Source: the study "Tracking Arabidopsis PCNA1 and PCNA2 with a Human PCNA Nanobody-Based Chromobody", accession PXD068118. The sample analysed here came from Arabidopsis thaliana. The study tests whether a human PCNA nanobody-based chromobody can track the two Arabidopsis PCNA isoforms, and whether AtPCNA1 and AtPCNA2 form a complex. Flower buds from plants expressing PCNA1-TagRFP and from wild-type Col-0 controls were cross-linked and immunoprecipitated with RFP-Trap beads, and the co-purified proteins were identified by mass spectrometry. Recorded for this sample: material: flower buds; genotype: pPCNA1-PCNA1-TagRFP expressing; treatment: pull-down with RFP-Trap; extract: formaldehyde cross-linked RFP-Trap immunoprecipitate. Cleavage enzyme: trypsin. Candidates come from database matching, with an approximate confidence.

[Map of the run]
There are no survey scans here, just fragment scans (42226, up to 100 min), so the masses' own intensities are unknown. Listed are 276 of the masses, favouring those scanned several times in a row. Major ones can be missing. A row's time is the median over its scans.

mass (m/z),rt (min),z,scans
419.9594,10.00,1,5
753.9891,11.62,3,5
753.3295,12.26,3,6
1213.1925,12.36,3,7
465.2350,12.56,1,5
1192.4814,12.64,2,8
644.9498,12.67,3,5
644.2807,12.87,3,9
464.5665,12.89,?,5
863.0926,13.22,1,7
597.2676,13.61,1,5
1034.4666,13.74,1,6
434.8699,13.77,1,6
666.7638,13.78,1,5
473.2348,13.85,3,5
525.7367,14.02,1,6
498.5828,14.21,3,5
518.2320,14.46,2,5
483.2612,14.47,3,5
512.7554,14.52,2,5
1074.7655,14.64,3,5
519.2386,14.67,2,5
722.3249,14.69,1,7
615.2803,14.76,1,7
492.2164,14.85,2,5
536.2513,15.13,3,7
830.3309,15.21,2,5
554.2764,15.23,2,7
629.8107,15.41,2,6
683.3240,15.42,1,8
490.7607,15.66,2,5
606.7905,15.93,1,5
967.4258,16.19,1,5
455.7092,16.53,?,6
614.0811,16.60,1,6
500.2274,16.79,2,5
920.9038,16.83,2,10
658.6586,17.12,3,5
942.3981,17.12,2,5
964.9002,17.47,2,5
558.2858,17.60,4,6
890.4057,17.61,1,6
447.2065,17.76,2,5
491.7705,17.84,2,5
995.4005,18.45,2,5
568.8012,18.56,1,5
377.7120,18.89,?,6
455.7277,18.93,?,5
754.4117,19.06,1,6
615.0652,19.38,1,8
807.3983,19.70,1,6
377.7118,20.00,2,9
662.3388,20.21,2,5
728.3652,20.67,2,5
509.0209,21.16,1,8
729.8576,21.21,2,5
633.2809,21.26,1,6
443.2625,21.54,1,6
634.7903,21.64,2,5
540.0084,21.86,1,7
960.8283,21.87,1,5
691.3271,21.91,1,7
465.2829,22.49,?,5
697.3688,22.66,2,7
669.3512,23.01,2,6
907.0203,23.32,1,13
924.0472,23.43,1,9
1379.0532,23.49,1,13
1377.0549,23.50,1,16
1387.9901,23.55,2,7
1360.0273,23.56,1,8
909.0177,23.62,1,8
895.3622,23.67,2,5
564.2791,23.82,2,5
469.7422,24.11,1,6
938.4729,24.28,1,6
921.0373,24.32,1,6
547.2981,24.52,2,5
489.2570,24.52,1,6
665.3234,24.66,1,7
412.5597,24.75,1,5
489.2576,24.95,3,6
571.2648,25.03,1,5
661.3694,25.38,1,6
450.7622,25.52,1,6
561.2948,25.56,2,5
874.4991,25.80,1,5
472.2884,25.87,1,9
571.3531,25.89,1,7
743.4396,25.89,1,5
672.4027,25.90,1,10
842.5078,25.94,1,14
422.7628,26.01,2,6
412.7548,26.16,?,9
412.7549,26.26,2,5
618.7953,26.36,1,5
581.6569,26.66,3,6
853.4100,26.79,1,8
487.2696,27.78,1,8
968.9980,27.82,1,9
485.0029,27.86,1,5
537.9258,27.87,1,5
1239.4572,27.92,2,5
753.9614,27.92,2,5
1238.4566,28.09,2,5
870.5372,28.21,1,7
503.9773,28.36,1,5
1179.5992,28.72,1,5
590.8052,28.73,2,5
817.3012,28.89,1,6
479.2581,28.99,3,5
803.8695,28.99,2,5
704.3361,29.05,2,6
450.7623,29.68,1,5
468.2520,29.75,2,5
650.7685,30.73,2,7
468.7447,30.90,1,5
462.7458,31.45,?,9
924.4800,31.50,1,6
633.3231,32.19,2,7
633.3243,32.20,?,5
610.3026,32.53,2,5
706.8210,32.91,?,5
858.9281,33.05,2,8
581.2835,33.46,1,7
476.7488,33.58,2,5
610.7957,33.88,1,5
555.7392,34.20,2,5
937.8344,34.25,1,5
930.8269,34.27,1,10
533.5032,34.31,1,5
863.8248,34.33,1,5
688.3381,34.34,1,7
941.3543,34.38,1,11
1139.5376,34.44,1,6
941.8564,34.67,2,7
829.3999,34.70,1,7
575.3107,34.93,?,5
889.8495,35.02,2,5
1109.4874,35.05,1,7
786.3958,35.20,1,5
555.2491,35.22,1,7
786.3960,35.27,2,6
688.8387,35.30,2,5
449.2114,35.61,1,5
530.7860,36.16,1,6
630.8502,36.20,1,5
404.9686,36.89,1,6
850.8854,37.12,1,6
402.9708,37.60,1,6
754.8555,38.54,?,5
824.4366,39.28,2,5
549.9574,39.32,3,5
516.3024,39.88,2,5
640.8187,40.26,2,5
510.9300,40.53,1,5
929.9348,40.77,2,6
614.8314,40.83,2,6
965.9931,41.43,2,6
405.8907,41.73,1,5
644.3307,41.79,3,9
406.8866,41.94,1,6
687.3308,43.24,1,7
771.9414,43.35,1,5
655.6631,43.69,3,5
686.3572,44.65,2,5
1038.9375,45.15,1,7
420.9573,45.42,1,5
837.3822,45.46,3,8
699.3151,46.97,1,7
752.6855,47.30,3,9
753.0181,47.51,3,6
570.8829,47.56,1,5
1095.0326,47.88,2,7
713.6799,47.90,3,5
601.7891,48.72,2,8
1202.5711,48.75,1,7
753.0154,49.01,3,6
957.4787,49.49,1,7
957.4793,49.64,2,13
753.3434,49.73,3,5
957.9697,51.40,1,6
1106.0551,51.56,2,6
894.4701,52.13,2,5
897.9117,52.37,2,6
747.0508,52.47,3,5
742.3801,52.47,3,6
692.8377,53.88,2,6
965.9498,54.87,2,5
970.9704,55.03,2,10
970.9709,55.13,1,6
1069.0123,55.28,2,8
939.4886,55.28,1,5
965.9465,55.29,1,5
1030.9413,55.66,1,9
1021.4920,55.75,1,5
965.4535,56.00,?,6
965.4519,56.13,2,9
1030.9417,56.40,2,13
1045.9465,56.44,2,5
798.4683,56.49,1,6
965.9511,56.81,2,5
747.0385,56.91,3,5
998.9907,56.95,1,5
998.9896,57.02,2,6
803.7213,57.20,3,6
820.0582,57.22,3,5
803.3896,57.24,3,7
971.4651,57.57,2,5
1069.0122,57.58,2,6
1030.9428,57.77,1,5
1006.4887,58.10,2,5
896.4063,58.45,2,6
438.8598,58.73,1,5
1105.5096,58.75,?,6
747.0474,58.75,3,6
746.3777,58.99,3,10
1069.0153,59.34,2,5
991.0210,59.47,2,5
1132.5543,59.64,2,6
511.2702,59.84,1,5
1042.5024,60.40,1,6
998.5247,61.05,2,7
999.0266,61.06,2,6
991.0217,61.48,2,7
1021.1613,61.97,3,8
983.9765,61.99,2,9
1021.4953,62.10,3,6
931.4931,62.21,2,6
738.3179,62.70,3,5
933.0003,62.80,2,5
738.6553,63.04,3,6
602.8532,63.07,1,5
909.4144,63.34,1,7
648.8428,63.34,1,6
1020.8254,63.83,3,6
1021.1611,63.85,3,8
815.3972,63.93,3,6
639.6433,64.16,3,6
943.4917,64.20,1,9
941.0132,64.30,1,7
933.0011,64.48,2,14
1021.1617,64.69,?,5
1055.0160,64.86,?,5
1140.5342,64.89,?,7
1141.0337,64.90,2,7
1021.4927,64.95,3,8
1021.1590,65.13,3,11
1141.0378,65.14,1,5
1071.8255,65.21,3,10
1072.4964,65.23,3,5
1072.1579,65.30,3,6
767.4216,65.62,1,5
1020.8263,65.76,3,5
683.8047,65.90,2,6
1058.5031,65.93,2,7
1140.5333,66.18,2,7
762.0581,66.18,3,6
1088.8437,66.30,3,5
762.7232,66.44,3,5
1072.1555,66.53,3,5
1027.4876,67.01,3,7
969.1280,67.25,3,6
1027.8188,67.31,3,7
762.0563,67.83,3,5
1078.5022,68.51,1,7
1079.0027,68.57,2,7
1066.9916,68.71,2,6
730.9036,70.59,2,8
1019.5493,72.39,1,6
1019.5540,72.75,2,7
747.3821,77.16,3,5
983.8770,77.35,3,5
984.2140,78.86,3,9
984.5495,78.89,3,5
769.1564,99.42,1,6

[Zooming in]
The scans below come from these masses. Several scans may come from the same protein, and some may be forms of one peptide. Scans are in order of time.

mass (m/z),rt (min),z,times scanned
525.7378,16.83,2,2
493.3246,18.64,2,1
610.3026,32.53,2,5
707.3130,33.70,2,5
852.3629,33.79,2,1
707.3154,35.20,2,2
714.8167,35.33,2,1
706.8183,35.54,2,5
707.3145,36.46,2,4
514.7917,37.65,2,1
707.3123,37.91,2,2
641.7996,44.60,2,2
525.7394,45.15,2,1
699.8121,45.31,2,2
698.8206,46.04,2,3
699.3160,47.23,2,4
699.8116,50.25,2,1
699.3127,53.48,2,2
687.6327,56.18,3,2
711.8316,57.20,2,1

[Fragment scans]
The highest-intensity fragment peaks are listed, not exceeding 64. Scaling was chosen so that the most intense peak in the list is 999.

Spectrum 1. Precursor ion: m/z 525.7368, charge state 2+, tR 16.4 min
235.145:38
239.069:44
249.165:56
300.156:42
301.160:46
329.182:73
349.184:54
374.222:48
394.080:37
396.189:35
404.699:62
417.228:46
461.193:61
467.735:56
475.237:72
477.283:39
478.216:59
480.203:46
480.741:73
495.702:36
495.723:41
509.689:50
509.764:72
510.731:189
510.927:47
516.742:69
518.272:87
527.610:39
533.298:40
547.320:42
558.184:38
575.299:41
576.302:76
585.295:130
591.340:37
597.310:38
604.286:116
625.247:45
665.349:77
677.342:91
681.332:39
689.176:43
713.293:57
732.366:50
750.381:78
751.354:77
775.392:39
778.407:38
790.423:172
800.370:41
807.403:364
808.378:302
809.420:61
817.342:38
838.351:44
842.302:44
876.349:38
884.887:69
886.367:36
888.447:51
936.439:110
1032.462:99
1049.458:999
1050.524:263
Interpreted peaks:
- y3, 475.237
- y4, 604.286
- y5, 751.354
- y6, 808.378
- b6, 713.293
- b7, 876.349
Best candidate: [Delta:H(2)C(2)]-SEGFEHYR
P(correct): 0.35
Also possible: anything else (0.65)
Protein: Proliferating cellular nuclear antigen 1 (PCNA, Q9M7Q7) (or a close relative), if the peptide is right

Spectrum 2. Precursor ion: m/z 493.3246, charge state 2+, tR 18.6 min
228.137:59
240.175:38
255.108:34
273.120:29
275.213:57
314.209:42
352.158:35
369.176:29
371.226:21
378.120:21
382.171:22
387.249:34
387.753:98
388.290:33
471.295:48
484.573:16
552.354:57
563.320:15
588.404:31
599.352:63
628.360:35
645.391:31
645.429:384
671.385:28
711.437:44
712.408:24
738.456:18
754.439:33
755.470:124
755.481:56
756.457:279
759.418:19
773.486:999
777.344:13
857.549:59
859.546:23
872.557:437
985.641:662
Interpreted peaks:
- y2, 275.213
- y3, 388.290
- y5, 588.404
- y6, 645.429
- y7, 773.486
- y7^2, 387.249
- y8, 872.557
- b7, 711.437
- y6-H2O^2, 314.209
- y7-H2O, 755.481
- y7-NH3, 756.457
- prec, 985.641
- QGS-H2O internal, 255.108
- QGS internal, 273.120
- GSLL internal, 371.226
Best candidate: LVQGSLLKK
P(correct): 0.99
Protein: Proliferating cellular nuclear antigen 1 (PCNA, Q9M7Q7) (or a close relative)

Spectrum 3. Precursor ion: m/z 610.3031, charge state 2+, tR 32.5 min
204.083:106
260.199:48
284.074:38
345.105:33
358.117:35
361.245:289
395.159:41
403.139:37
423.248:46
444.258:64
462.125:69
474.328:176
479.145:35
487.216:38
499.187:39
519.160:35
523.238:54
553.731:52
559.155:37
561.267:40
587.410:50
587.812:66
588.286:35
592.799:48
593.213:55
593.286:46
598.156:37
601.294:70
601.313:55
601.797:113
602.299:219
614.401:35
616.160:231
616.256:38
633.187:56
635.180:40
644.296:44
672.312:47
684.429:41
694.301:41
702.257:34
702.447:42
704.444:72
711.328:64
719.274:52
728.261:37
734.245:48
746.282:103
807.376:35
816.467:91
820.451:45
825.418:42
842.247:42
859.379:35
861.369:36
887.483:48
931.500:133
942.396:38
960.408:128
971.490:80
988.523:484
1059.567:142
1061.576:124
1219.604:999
Interpreted peaks:
- y2, 260.199
- y3, 361.245
- y4, 474.328
- y5, 587.410
- y6, 702.447
- y8, 931.500
- y9, 988.523
- y10, 1059.567
- b4, 403.139
- b6, 633.187
- b7, 746.282
- b9, 960.408
- y6-H2O, 684.429
- y9-NH3, 971.490
- b6-NH3, 616.160
- b7-H2O, 728.261
- b9-H2O, 942.396
- a2, 204.083
- prec-H2O^2, 601.294
- prec-NH3^2, 601.797
- prec, 1219.604
- NDD internal, 345.105
Best candidate: C[Carbamidomethyl]AGNDDIITIK
P(correct): 0.99
Protein: Proliferating cellular nuclear antigen 1 (PCNA, Q9M7Q7) (or a close relative)

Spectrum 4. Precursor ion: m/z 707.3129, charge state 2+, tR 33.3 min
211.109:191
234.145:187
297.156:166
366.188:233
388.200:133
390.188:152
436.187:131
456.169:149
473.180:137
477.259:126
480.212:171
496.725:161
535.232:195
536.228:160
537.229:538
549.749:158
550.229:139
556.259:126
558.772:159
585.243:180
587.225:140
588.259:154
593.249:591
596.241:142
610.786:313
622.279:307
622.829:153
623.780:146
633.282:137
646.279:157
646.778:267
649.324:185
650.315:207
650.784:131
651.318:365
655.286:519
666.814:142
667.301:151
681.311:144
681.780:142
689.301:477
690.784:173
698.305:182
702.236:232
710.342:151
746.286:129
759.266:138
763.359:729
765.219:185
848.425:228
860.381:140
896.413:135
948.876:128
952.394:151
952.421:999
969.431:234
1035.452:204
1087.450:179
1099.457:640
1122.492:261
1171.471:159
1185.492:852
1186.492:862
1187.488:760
Interpreted peaks:
- y2, 234.145
- y4, 480.212
- y5, 537.229
- y6, 650.315
- y9, 952.421
- y10, 1099.457
- y10^2, 550.229
- y11, 1186.492
- y6-NH3, 633.282
- y10-CH4SO, 1035.452
- y11-CH4SO, 1122.492
- y11-NH3^2, 585.243
- b2-NH3, 211.109
- b3-H2O, 297.156
- b7-H2O, 746.286
- prec-H2O^2, 698.305
- y11 isotope, 1187.488
Best candidate: NLSM[Oxidation]GMNLGN[Deamidated]MSK
P(correct): 0.95
Protein: Proliferating cellular nuclear antigen 1 (PCNA, Q9M7Q7) (or a close relative)

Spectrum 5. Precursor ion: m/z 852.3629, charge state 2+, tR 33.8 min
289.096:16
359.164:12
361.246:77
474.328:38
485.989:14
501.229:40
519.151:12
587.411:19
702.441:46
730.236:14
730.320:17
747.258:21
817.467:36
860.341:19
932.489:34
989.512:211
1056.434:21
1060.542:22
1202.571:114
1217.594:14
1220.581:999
Interpreted peaks:
- y9, 1056.434
- b6, 501.229
Best candidate: SEAAAAFGN[Deamidated]DGC[Carbamidomethyl]YLEK
P(correct): 0.35
Also possible: anything else (0.65)
Protein: Biotin carboxylase, chloroplastic (CAC2, O04983), if the peptide is right

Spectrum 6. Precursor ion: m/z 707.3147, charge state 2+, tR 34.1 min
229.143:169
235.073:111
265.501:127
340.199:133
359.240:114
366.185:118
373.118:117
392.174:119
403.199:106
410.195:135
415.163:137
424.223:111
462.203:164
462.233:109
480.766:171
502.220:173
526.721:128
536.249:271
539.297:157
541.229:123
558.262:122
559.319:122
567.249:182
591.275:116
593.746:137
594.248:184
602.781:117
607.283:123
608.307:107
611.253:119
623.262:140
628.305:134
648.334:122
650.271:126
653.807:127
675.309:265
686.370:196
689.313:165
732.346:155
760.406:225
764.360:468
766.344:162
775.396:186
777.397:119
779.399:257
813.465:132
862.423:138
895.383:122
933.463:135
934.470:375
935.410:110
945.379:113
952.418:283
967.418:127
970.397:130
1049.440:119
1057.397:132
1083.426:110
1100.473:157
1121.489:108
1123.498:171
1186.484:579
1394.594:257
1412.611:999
Interpreted peaks:
- y5, 536.249
- y7, 764.360
- y9, 952.418
- y11, 1186.484
- y11^2, 593.746
- b4, 462.203
- b6, 650.271
- b9, 935.410
- b10, 1049.440
- y10-H2O^2, 541.229
- prec-CH4SO^2, 675.309
- y11^2 isotope, 594.248
Best candidate: NLSM[Oxidation]GMN[Deamidated]LGNMSK
P(correct): 0.95
Protein: Proliferating cellular nuclear antigen 1 (PCNA, Q9M7Q7) (or a close relative)

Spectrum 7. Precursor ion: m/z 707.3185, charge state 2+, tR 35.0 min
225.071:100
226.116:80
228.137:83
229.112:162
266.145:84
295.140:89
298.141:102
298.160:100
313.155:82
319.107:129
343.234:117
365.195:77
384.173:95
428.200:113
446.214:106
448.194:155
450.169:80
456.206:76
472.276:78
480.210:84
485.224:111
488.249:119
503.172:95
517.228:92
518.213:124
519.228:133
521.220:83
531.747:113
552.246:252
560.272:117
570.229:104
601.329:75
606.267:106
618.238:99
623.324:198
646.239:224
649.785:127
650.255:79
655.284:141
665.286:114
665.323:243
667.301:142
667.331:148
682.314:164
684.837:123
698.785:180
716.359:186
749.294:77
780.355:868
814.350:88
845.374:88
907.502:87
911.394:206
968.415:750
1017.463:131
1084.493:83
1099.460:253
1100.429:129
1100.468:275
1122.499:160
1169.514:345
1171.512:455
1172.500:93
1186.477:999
Interpreted peaks:
- y5, 552.246
- y6, 665.323
- y7, 780.355
- y8, 911.394
- y8^2, 456.206
- y9, 968.415
- y10, 1099.460
- y11, 1186.477
- b2, 228.137
- b4, 446.214
- b7, 749.294
- y5-CH4SO, 488.249
- y6-CH4SO, 601.329
- y7-CH4SO, 716.359
- b3-NH3, 298.141
- b4-H2O, 428.200
- b5-H2O, 485.224
- prec-NH3^2, 698.785
- GNM[Oxidation] internal, 319.107
- y10 isotope, 1100.468
Best candidate: NLSMGMN[Deamidated]LGNM[Oxidation]SK
P(correct): 0.99
Protein: Proliferating cellular nuclear antigen 1 (PCNA, Q9M7Q7) (or a close relative)

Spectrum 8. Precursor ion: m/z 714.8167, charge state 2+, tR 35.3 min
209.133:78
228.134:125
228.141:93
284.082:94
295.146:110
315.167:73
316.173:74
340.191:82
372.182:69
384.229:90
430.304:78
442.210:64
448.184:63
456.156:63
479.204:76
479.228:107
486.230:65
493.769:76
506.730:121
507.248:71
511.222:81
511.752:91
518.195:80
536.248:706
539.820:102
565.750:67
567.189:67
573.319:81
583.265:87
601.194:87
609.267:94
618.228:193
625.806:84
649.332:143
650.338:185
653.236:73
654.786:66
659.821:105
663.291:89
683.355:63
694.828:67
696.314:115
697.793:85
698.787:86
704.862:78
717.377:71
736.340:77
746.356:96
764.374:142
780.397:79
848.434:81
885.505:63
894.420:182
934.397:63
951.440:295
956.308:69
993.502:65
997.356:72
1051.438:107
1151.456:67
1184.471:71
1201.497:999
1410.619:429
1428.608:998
Interpreted peaks:
- y4, 479.228
- y5, 536.248
- y6, 649.332
- y11, 1201.497
- b2, 228.134
- b3, 315.167
- y7-NH3, 746.356
- y11-NH3, 1184.471
Best candidate: NLSM[Oxidation]GM[Oxidation]NLGNMSK
P(correct): 0.90
Protein: Proliferating cellular nuclear antigen 1 (PCNA, Q9M7Q7) (or a close relative)

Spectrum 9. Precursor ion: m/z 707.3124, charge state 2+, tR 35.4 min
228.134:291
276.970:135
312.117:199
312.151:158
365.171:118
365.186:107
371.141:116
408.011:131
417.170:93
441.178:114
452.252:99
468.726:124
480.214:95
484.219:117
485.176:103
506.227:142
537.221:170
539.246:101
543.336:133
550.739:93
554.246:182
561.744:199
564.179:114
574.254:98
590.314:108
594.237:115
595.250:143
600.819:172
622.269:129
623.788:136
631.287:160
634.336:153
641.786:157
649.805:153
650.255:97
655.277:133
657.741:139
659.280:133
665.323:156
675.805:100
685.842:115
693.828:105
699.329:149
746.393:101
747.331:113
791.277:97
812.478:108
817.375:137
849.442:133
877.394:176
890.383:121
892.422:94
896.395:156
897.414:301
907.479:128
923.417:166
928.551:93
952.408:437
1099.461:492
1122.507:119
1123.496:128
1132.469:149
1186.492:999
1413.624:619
Same precursor as scan 4, but 2 min later. Shared peaks include scan 4's y4, y10 and y11.
Interpreted peaks:
- y3, 365.186
- y4, 480.214
- y10, 1099.461
- y11, 1186.492
- b2, 228.134
- b8, 877.394
- y7-NH3, 747.331
- y12-NH3^2, 641.786
- prec, 1413.624
Best candidate: NLSM[Oxidation]GMNLGN[Deamidated]MSK
P(correct): 0.95
Protein: Proliferating cellular nuclear antigen 1 (PCNA, Q9M7Q7) (or a close relative)

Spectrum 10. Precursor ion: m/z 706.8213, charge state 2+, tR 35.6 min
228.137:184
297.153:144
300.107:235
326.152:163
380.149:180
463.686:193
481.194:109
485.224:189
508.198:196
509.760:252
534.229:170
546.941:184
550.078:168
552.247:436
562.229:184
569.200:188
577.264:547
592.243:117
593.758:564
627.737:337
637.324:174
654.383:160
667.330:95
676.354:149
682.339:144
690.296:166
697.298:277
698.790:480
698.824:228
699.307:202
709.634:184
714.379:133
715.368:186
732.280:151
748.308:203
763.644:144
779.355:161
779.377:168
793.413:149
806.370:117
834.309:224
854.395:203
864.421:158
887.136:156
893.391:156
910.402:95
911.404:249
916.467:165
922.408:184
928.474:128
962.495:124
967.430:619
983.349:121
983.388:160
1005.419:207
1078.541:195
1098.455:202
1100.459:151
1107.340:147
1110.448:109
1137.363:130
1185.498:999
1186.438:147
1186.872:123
Against scan 9, the neutral mass is about 0.98 Da lighter. Shared peaks include that scan's b2. Shifted by that mass: that scan's y10 to 1098.455, y11 to 1185.498.
Interpreted peaks:
- y5, 552.247
- y7, 779.377
- y8, 910.402
- y9, 967.430
- y10, 1098.455
- y11, 1185.498
- b2, 228.137
- b7, 748.308
- y5-H2O, 534.229
- y7-CH4SO, 715.368
- y8-NH3, 893.391
- b3-H2O, 297.153
- b5-H2O, 485.224
Best candidate: NLSMGMNLGNM[Oxidation]SK
P(correct): 0.99
Protein: Proliferating cellular nuclear antigen 1 (PCNA, Q9M7Q7) (or a close relative)

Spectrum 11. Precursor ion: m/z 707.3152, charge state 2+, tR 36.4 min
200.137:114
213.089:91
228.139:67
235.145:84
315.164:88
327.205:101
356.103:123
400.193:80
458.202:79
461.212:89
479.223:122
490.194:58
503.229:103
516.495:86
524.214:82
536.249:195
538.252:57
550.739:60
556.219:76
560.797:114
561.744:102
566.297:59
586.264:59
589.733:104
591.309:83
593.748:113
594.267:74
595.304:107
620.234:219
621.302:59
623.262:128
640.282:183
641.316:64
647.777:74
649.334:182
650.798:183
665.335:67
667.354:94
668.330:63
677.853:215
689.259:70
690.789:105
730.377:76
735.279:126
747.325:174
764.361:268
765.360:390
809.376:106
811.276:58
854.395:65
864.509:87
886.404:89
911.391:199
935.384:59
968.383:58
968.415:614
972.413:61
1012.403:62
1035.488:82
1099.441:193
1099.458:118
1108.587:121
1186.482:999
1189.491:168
Same precursor as scan 6, but 2 min later. A modification may sit on another residue here, which would move the fragments between the two sites. The peaks in common include that scan's y5, y7, y11 and y11^2.
Interpreted peaks:
- y4, 479.223
- y5, 536.249
- y6, 649.334
- y7, 764.361
- y8, 911.391
- y9, 968.415
- y10, 1099.458
- y11, 1186.482
- y11^2, 593.748
- b3, 315.164
- b5, 503.229
- b9, 935.384
- y4-H2O, 461.212
- y7-NH3, 747.325
- b6-CH4SO, 586.264
- a2, 200.137
Best candidate: NLSMGM[Oxidation]N[Deamidated]LGNMSK
P(correct): 0.99
Protein: Proliferating cellular nuclear antigen 1 (PCNA, Q9M7Q7) (or a close relative)

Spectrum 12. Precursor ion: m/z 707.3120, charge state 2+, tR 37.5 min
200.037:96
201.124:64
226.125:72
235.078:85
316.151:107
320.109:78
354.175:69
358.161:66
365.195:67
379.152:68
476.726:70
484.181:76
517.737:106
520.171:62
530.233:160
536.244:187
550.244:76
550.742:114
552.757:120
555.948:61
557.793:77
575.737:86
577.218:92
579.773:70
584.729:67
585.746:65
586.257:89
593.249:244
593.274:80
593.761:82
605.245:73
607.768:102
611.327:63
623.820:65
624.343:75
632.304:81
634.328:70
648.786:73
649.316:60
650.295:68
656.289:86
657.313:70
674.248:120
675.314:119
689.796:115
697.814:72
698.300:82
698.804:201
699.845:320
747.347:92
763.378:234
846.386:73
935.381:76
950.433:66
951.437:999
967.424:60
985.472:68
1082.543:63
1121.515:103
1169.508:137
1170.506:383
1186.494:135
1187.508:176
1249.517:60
Interpreted peaks:
- y5, 536.244
- y7, 763.378
- y9, 951.437
- y11^2, 593.249
- b3, 316.151
- b9, 935.381
- y6-NH3, 632.304
- y11-NH3^2, 584.729
- b12-H2O, 1249.517
- a2, 201.124
- prec-H2O^2, 698.300
- prec-NH3^2, 698.804
Best candidate: N[Deamidated]LSM[Oxidation]GMNLGNMSK
P(correct): 0.90
Protein: Proliferating cellular nuclear antigen 1 (PCNA, Q9M7Q7) (or a close relative)

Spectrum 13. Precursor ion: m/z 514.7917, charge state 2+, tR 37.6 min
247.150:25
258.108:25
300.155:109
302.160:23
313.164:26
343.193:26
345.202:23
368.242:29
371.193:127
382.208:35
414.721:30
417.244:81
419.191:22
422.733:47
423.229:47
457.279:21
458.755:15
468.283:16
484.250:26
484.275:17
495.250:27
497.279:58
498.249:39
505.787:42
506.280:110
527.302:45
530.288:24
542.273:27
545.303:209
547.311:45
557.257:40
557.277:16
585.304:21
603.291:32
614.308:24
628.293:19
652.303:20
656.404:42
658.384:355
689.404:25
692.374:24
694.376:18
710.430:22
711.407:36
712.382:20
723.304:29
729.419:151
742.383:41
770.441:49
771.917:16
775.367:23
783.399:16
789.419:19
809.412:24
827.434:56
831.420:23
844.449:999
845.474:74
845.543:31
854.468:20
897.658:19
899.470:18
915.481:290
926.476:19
Interpreted peaks:
- y3, 417.244
- y4, 545.303
- y5, 658.384
- y7, 915.481
- b3, 371.193
- b4, 484.275
- b7, 854.468
- y4-H2O, 527.302
- a3, 343.193
- prec-H2O^2, 505.787
- prec-NH3^2, 506.280
Best candidate: LEQLQELR
P(correct): 0.95
Protein: Receptor-like protein 45 (RLP45, F4J9A8)

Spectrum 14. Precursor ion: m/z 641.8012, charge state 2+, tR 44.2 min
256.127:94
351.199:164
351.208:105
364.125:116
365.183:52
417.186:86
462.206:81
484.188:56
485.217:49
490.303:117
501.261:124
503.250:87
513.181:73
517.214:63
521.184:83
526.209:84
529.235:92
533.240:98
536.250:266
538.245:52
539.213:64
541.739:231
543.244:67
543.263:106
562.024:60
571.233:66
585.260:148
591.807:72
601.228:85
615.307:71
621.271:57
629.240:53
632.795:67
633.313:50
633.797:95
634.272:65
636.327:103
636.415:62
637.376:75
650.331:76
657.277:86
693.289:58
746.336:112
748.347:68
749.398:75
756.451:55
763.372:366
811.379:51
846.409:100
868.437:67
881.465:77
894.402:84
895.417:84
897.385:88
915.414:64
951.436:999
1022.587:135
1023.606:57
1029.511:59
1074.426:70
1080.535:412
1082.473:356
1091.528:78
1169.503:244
Compared with scan 12, the neutral mass is about 131.02 Da lighter. Recurring here: scan 12's y5, y7 and y9.
Interpreted peaks:
- y3, 365.183
- y5, 536.250
- y7, 763.372
- y8, 894.402
- y9, 951.436
- y10, 1082.473
- y10^2, 541.739
- y11, 1169.503
- y11^2, 585.260
- b6, 634.272
- y4-NH3, 462.206
- y7-NH3, 746.336
- prec-H2O^2, 632.795
Best candidate: LSMGMNLGNMSK
P(correct): 0.99
Protein: Proliferating cellular nuclear antigen 1 (PCNA, Q9M7Q7) (or a close relative)

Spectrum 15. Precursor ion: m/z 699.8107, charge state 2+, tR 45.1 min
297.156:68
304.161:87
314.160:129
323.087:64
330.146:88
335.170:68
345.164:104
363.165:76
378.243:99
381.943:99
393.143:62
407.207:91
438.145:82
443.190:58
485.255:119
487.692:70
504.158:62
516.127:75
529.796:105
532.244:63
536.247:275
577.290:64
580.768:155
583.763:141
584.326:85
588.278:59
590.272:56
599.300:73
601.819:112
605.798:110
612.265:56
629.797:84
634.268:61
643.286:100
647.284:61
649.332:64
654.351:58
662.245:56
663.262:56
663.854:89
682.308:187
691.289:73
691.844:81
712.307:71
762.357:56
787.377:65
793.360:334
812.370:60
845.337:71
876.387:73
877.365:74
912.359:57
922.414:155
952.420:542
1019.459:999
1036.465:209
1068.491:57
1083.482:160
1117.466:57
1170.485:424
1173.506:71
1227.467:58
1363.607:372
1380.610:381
Interpreted peaks:
- y5, 536.247
- y6, 649.332
- y9, 952.420
- y11, 1170.485
- b6, 634.268
- b3-H2O, 297.156
Best candidate: NLSMGMN[Deamidated]LGNMSK selected as M+1
P(correct): 0.75
Also possible: anything else (0.25)
Protein: Proliferating cellular nuclear antigen 1 (PCNA, Q9M7Q7) (or a close relative), if the peptide is right

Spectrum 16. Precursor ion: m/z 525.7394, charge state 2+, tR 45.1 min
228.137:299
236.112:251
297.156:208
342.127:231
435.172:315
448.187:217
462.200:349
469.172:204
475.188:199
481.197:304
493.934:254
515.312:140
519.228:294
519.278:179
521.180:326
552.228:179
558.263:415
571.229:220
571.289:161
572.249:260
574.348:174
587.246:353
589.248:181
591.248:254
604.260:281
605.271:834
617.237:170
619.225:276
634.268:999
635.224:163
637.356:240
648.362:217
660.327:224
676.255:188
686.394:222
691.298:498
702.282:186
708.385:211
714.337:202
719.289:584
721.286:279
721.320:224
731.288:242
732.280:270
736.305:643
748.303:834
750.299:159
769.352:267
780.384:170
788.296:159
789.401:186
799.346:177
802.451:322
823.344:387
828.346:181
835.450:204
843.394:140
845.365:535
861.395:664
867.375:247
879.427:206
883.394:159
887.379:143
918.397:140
Relative to scan 10, this peptide measures about 362.16 Da lighter. Recurring here: scan 10's b2. Moved by the same mass: that scan's y9 to 605.271 (y6 here), y10 to 736.305 (y7 here), y11 to 823.344 (y8 here).
Interpreted peaks:
- y6, 605.271
- y7, 736.305
- y8, 823.344
- b2, 228.137
- b6, 634.268
- b8, 861.395
- y7-NH3, 719.289
- b3-H2O, 297.156
- b6-NH3, 617.237
- b7-NH3, 731.288
Best candidate: NLSMGMNLGN
P(correct): 0.99
Protein: Proliferating cellular nuclear antigen 1 (PCNA, Q9M7Q7) (or a close relative)

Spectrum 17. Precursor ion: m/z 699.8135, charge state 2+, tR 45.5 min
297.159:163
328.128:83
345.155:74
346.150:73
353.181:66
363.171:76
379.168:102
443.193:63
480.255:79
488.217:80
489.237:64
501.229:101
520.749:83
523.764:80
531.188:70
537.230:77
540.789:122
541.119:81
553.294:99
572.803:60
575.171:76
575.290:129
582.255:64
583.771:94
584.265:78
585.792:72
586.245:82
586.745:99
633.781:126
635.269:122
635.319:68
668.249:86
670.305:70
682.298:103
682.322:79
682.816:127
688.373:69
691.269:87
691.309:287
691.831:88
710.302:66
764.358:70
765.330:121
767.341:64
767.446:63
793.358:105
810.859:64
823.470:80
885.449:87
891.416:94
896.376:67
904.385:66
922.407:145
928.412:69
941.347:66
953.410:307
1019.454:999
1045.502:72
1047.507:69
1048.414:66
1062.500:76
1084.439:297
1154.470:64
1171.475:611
Relative to scan 4, the neutral mass is about 15.00 Da lighter. Recurring here: that scan's y5. Shifted by that mass: that scan's y10 to 1084.439, y11 to 1171.475.
Interpreted peaks:
- y5, 537.230
- y7, 765.330
- y8, 896.376
- y9, 953.410
- y10, 1084.439
- y11, 1171.475
- y11^2, 586.245
- y12-H2O^2, 633.781
- b3-H2O, 297.159
- y11^2 isotope, 586.745
Best candidate: NLSMGMN[Deamidated]LGN[Deamidated]MSK
P(correct): 0.95
Protein: Proliferating cellular nuclear antigen 1 (PCNA, Q9M7Q7) (or a close relative)

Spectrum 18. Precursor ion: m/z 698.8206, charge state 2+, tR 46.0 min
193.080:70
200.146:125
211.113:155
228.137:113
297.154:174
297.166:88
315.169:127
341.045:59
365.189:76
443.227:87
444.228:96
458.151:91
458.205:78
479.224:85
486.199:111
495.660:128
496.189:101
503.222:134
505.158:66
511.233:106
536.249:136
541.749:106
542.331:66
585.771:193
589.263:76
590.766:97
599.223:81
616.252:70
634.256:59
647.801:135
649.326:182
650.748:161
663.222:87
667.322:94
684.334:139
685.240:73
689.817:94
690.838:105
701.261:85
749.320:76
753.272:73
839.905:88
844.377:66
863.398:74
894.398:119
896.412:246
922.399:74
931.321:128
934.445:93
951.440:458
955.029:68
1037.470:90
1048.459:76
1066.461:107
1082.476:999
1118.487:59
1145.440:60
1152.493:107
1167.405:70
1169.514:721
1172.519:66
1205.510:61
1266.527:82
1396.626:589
Against scan 17, the neutral mass is about 1.99 Da lighter. Moved by the same mass: that scan's y9 to 951.440, y10 to 1082.476, y11 to 1169.514.
Interpreted peaks:
- y3, 365.189
- y4, 479.224
- y5, 536.249
- y6, 649.326
- y9, 951.440
- y10, 1082.476
- y10^2, 541.749
- y11, 1169.514
- b2, 228.137
- b3, 315.169
- b5, 503.222
- y11-NH3, 1152.493
- b3-H2O, 297.154
- b5-NH3, 486.199
- b6-H2O, 616.252
- b8-NH3, 844.377
- prec-H2O^2, 689.817
Best candidate: NLSMGMNLGNMSK
P(correct): 0.99
Protein: Proliferating cellular nuclear antigen 1 (PCNA, Q9M7Q7) (or a close relative)

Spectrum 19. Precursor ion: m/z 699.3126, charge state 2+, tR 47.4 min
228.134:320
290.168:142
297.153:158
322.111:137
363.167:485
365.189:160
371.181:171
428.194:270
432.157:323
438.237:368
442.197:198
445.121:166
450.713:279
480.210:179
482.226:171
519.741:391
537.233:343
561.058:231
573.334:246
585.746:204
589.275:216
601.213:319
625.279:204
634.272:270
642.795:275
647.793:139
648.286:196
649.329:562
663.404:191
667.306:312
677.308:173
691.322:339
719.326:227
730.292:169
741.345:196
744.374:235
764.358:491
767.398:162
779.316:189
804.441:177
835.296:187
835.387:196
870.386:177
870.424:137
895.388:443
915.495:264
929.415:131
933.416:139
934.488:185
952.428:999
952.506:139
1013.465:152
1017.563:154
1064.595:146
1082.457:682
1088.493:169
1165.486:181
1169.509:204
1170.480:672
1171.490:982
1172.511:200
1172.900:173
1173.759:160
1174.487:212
Against scan 17, the neutral mass is about 1.00 Da lighter. The peaks in common include scan 17's y5. Shifted by that mass, divided by the ion's charge: that scan's y8 to 895.388, y9 to 952.428, y11 to 1170.480, y11^2 to 585.746.
Interpreted peaks:
- y3, 365.189
- y4, 480.210
- y5, 537.233
- y7, 764.358
- y8, 895.388
- y9, 952.428
- y11, 1170.480
- y11^2, 585.746
- b2, 228.134
- b6, 634.272
- b3-H2O, 297.153
- b4-H2O, 428.194
- b7-H2O, 730.292
Best candidate: NLSMGMNLGN[Deamidated]MSK
P(correct): 0.90
Also possible: NLSMGMN[Deamidated]LGNMSK (0.05)
Too few site-determining ions to place the modification firmly.
Protein: Proliferating cellular nuclear antigen 1 (PCNA, Q9M7Q7) (or a close relative)

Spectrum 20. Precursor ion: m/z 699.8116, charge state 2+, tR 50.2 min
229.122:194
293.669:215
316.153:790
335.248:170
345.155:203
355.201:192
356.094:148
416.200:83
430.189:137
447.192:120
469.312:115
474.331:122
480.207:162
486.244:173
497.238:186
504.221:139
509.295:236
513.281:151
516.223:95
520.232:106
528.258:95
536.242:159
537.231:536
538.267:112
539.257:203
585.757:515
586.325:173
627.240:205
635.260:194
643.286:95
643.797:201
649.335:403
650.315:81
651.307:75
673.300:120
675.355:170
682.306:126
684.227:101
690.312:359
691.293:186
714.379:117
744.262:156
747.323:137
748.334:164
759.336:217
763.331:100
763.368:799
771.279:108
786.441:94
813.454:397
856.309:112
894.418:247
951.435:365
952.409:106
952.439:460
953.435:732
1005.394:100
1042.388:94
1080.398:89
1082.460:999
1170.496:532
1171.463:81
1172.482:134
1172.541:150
Interpreted peaks:
- y5, 536.242
- y6, 649.335
- y7, 763.368
- y8, 894.418
- y9, 951.435
- y10, 1082.460
- b2, 229.122
- b3, 316.153
- b4, 447.192
- b5, 504.221
- b6, 635.260
- prec-H2O^2, 690.312
- GMNL internal, 416.200
- y9 isotope, 952.439
Best candidate: N[Deamidated]LSMGMNLGNMSK selected as M+1
P(correct): 0.75
Also possible: N[Deamidated]LSMGMNLGN[Deamidated]MSK (0.10); anything else (0.15)
The extra dalton could be deamidation or an isotope peak.
Protein: Proliferating cellular nuclear antigen 1 (PCNA, Q9M7Q7) (or a close relative)

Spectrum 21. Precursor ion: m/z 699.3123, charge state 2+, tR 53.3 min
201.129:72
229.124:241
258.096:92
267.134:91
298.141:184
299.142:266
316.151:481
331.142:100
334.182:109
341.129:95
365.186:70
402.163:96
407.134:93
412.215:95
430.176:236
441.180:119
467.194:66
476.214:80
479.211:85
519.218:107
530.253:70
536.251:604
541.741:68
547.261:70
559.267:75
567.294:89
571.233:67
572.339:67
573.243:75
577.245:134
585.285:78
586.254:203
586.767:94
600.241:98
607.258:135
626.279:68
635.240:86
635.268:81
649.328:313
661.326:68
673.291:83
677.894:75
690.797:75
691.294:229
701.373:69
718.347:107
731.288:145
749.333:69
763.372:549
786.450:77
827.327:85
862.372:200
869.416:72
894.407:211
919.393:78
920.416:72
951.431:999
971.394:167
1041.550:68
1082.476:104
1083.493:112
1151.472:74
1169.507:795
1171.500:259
Relative to scan 18, the neutral mass is about 0.98 Da heavier. The peaks in common include that scan's y3, y5, y6, y9, y10, y10^2 and y11. Moved by the same mass: that scan's b3 to 316.151.
Interpreted peaks:
- y3, 365.186
- y5, 536.251
- y6, 649.328
- y7, 763.372
- y8, 894.407
- y9, 951.431
- y9^2, 476.214
- y10, 1082.476
- y10^2, 541.741
- y11, 1169.507
- b3, 316.151
- b6, 635.240
- b8, 862.372
- b9, 919.393
- y5-NH3, 519.218
- b3-H2O, 298.141
- b7-H2O, 731.288
- a6, 607.258
- prec-NH3^2, 690.797
Best candidate: N[Deamidated]LSMGMNLGNMSK
P(correct): 0.98
Protein: Proliferating cellular nuclear antigen 1 (PCNA, Q9M7Q7) (or a close relative)

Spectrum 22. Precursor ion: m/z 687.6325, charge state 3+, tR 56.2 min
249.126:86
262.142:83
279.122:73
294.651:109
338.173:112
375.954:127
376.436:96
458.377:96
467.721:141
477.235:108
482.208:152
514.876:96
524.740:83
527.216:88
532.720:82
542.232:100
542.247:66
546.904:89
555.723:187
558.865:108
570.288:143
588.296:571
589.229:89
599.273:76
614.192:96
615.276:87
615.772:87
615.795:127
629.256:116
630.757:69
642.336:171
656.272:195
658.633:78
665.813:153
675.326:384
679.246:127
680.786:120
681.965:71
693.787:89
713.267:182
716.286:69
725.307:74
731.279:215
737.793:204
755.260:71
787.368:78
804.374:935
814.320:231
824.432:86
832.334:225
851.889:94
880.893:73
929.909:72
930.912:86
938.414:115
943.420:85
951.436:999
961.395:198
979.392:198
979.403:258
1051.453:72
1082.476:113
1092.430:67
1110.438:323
Interpreted peaks:
- y2, 262.142
- y5, 588.296
- y5^2, 294.651
- y6, 675.326
- y6^2, 338.173
- y7, 804.374
- y8, 951.436
- y9, 1082.476
- y10^2, 615.276
- y11^2, 665.813
- y15^2, 851.889
- b8, 731.279
- b9, 832.334
- b10, 979.403
- b11, 1110.438
- y5-H2O, 570.288
- b8-H2O, 713.267
- b9-H2O, 814.320
- b10-H2O, 961.395
- b11-H2O, 1092.430
- prec-NH3^3, 681.965
- y10^2 isotope, 615.772
Best candidate: ADDGGDTVTFMFESPTQDK
P(correct): 0.99
Protein: Proliferating cellular nuclear antigen 1 (PCNA, Q9M7Q7)

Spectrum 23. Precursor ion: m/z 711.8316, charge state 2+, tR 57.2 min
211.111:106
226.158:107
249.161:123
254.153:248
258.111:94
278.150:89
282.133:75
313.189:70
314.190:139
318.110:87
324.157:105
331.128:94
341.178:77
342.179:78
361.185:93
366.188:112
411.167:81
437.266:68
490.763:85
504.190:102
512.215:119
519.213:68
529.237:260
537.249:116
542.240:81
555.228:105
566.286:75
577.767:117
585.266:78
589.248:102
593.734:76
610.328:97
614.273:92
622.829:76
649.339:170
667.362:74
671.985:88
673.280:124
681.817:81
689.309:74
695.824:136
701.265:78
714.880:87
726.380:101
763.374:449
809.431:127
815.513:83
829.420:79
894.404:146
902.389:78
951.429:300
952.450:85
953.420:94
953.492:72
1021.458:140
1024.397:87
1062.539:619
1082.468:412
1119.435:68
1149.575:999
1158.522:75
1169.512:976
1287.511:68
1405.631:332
Against scan 18, this peptide measures about 26.02 Da heavier. Shared peaks include that scan's y6, y9, y10 and y11. Moved by the same mass: that scan's b2 to 254.153, b5 to 529.237.
Interpreted peaks:
- y6, 649.339
- y7, 763.374
- y8, 894.404
- y9, 951.429
- y10, 1082.468
- y11, 1169.512
- y11^2, 585.266
- b2, 254.153
- b3, 341.178
- b5, 529.237
- y5-NH3, 519.213
- b3-NH3, 324.157
- b5-NH3, 512.215
- a2, 226.158
- a3, 313.189
Best candidate: [Delta:H(2)C(2)]-NLSMGMNLGNMSK
P(correct): 0.80
Also possible: anything else (0.20)
Protein: Proliferating cellular nuclear antigen 1 (PCNA, Q9M7Q7) (or a close relative), if the peptide is right

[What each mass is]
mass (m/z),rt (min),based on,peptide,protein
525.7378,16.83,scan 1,[Delta:H(2)C(2)]-SEGFEHYR (only a guess),"PCNA (or a close relative), if the peptide is right"
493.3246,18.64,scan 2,LVQGSLLKK,PCNA (or a close relative)
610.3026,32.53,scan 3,C[Carbamidomethyl]AGNDDIITIK,PCNA (or a close relative)
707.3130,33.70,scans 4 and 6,NLSM[Oxidation]GMNLGN[Deamidated]MSK,PCNA (or a close relative)
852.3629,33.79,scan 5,SEAAAAFGN[Deamidated]DGC[Carbamidomethyl]YLEK (only a guess),"CAC2, if the peptide is right"
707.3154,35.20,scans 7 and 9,NLSMGMN[Deamidated]LGNM[Oxidation]SK,PCNA (or a close relative)
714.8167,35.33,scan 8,NLSM[Oxidation]GM[Oxidation]NLGNMSK,PCNA (or a close relative)
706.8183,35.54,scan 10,NLSMGMNLGNM[Oxidation]SK,PCNA (or a close relative)
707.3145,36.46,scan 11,NLSMGM[Oxidation]N[Deamidated]LGNMSK,PCNA (or a close relative)
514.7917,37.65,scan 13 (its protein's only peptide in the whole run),LEQLQELR,RLP45 (rests on one peptide)
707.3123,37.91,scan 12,N[Deamidated]LSM[Oxidation]GMNLGNMSK,PCNA (or a close relative)
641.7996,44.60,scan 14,LSMGMNLGNMSK,PCNA (or a close relative)
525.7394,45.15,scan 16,NLSMGMNLGN,PCNA (or a close relative)
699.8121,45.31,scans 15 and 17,NLSMGMN[Deamidated]LGN[Deamidated]MSK,PCNA (or a close relative)
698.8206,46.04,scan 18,NLSMGMNLGNMSK,PCNA (or a close relative)
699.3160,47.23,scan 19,NLSMGMNLGN[Deamidated]MSK (site uncertain),PCNA (or a close relative)
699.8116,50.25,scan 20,N[Deamidated]LSMGMNLGNMSK selected as M+1 (uncertain),PCNA (or a close relative)
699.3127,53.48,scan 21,N[Deamidated]LSMGMNLGNMSK,PCNA (or a close relative)
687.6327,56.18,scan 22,ADDGGDTVTFMFESPTQDK,PCNA
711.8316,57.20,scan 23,[Delta:H(2)C(2)]-NLSMGMNLGNMSK (uncertain),"PCNA (or a close relative), if the peptide is right"

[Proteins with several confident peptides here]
- Scans 2, 3, 4, 6, 7, 8, 9, 10, 11, 12, 14, 16, 17, 18, 19, 20, 21 and 22: 6 peptides of Proliferating cellular nuclear antigen 1 (PCNA, Q9M7Q7). These scans cover residues 6-14, 65-77 and 81-110 of its 263 residues. 5 of the peptides could also come from a close relative. Scans 1, 15 and 23 may belong here too.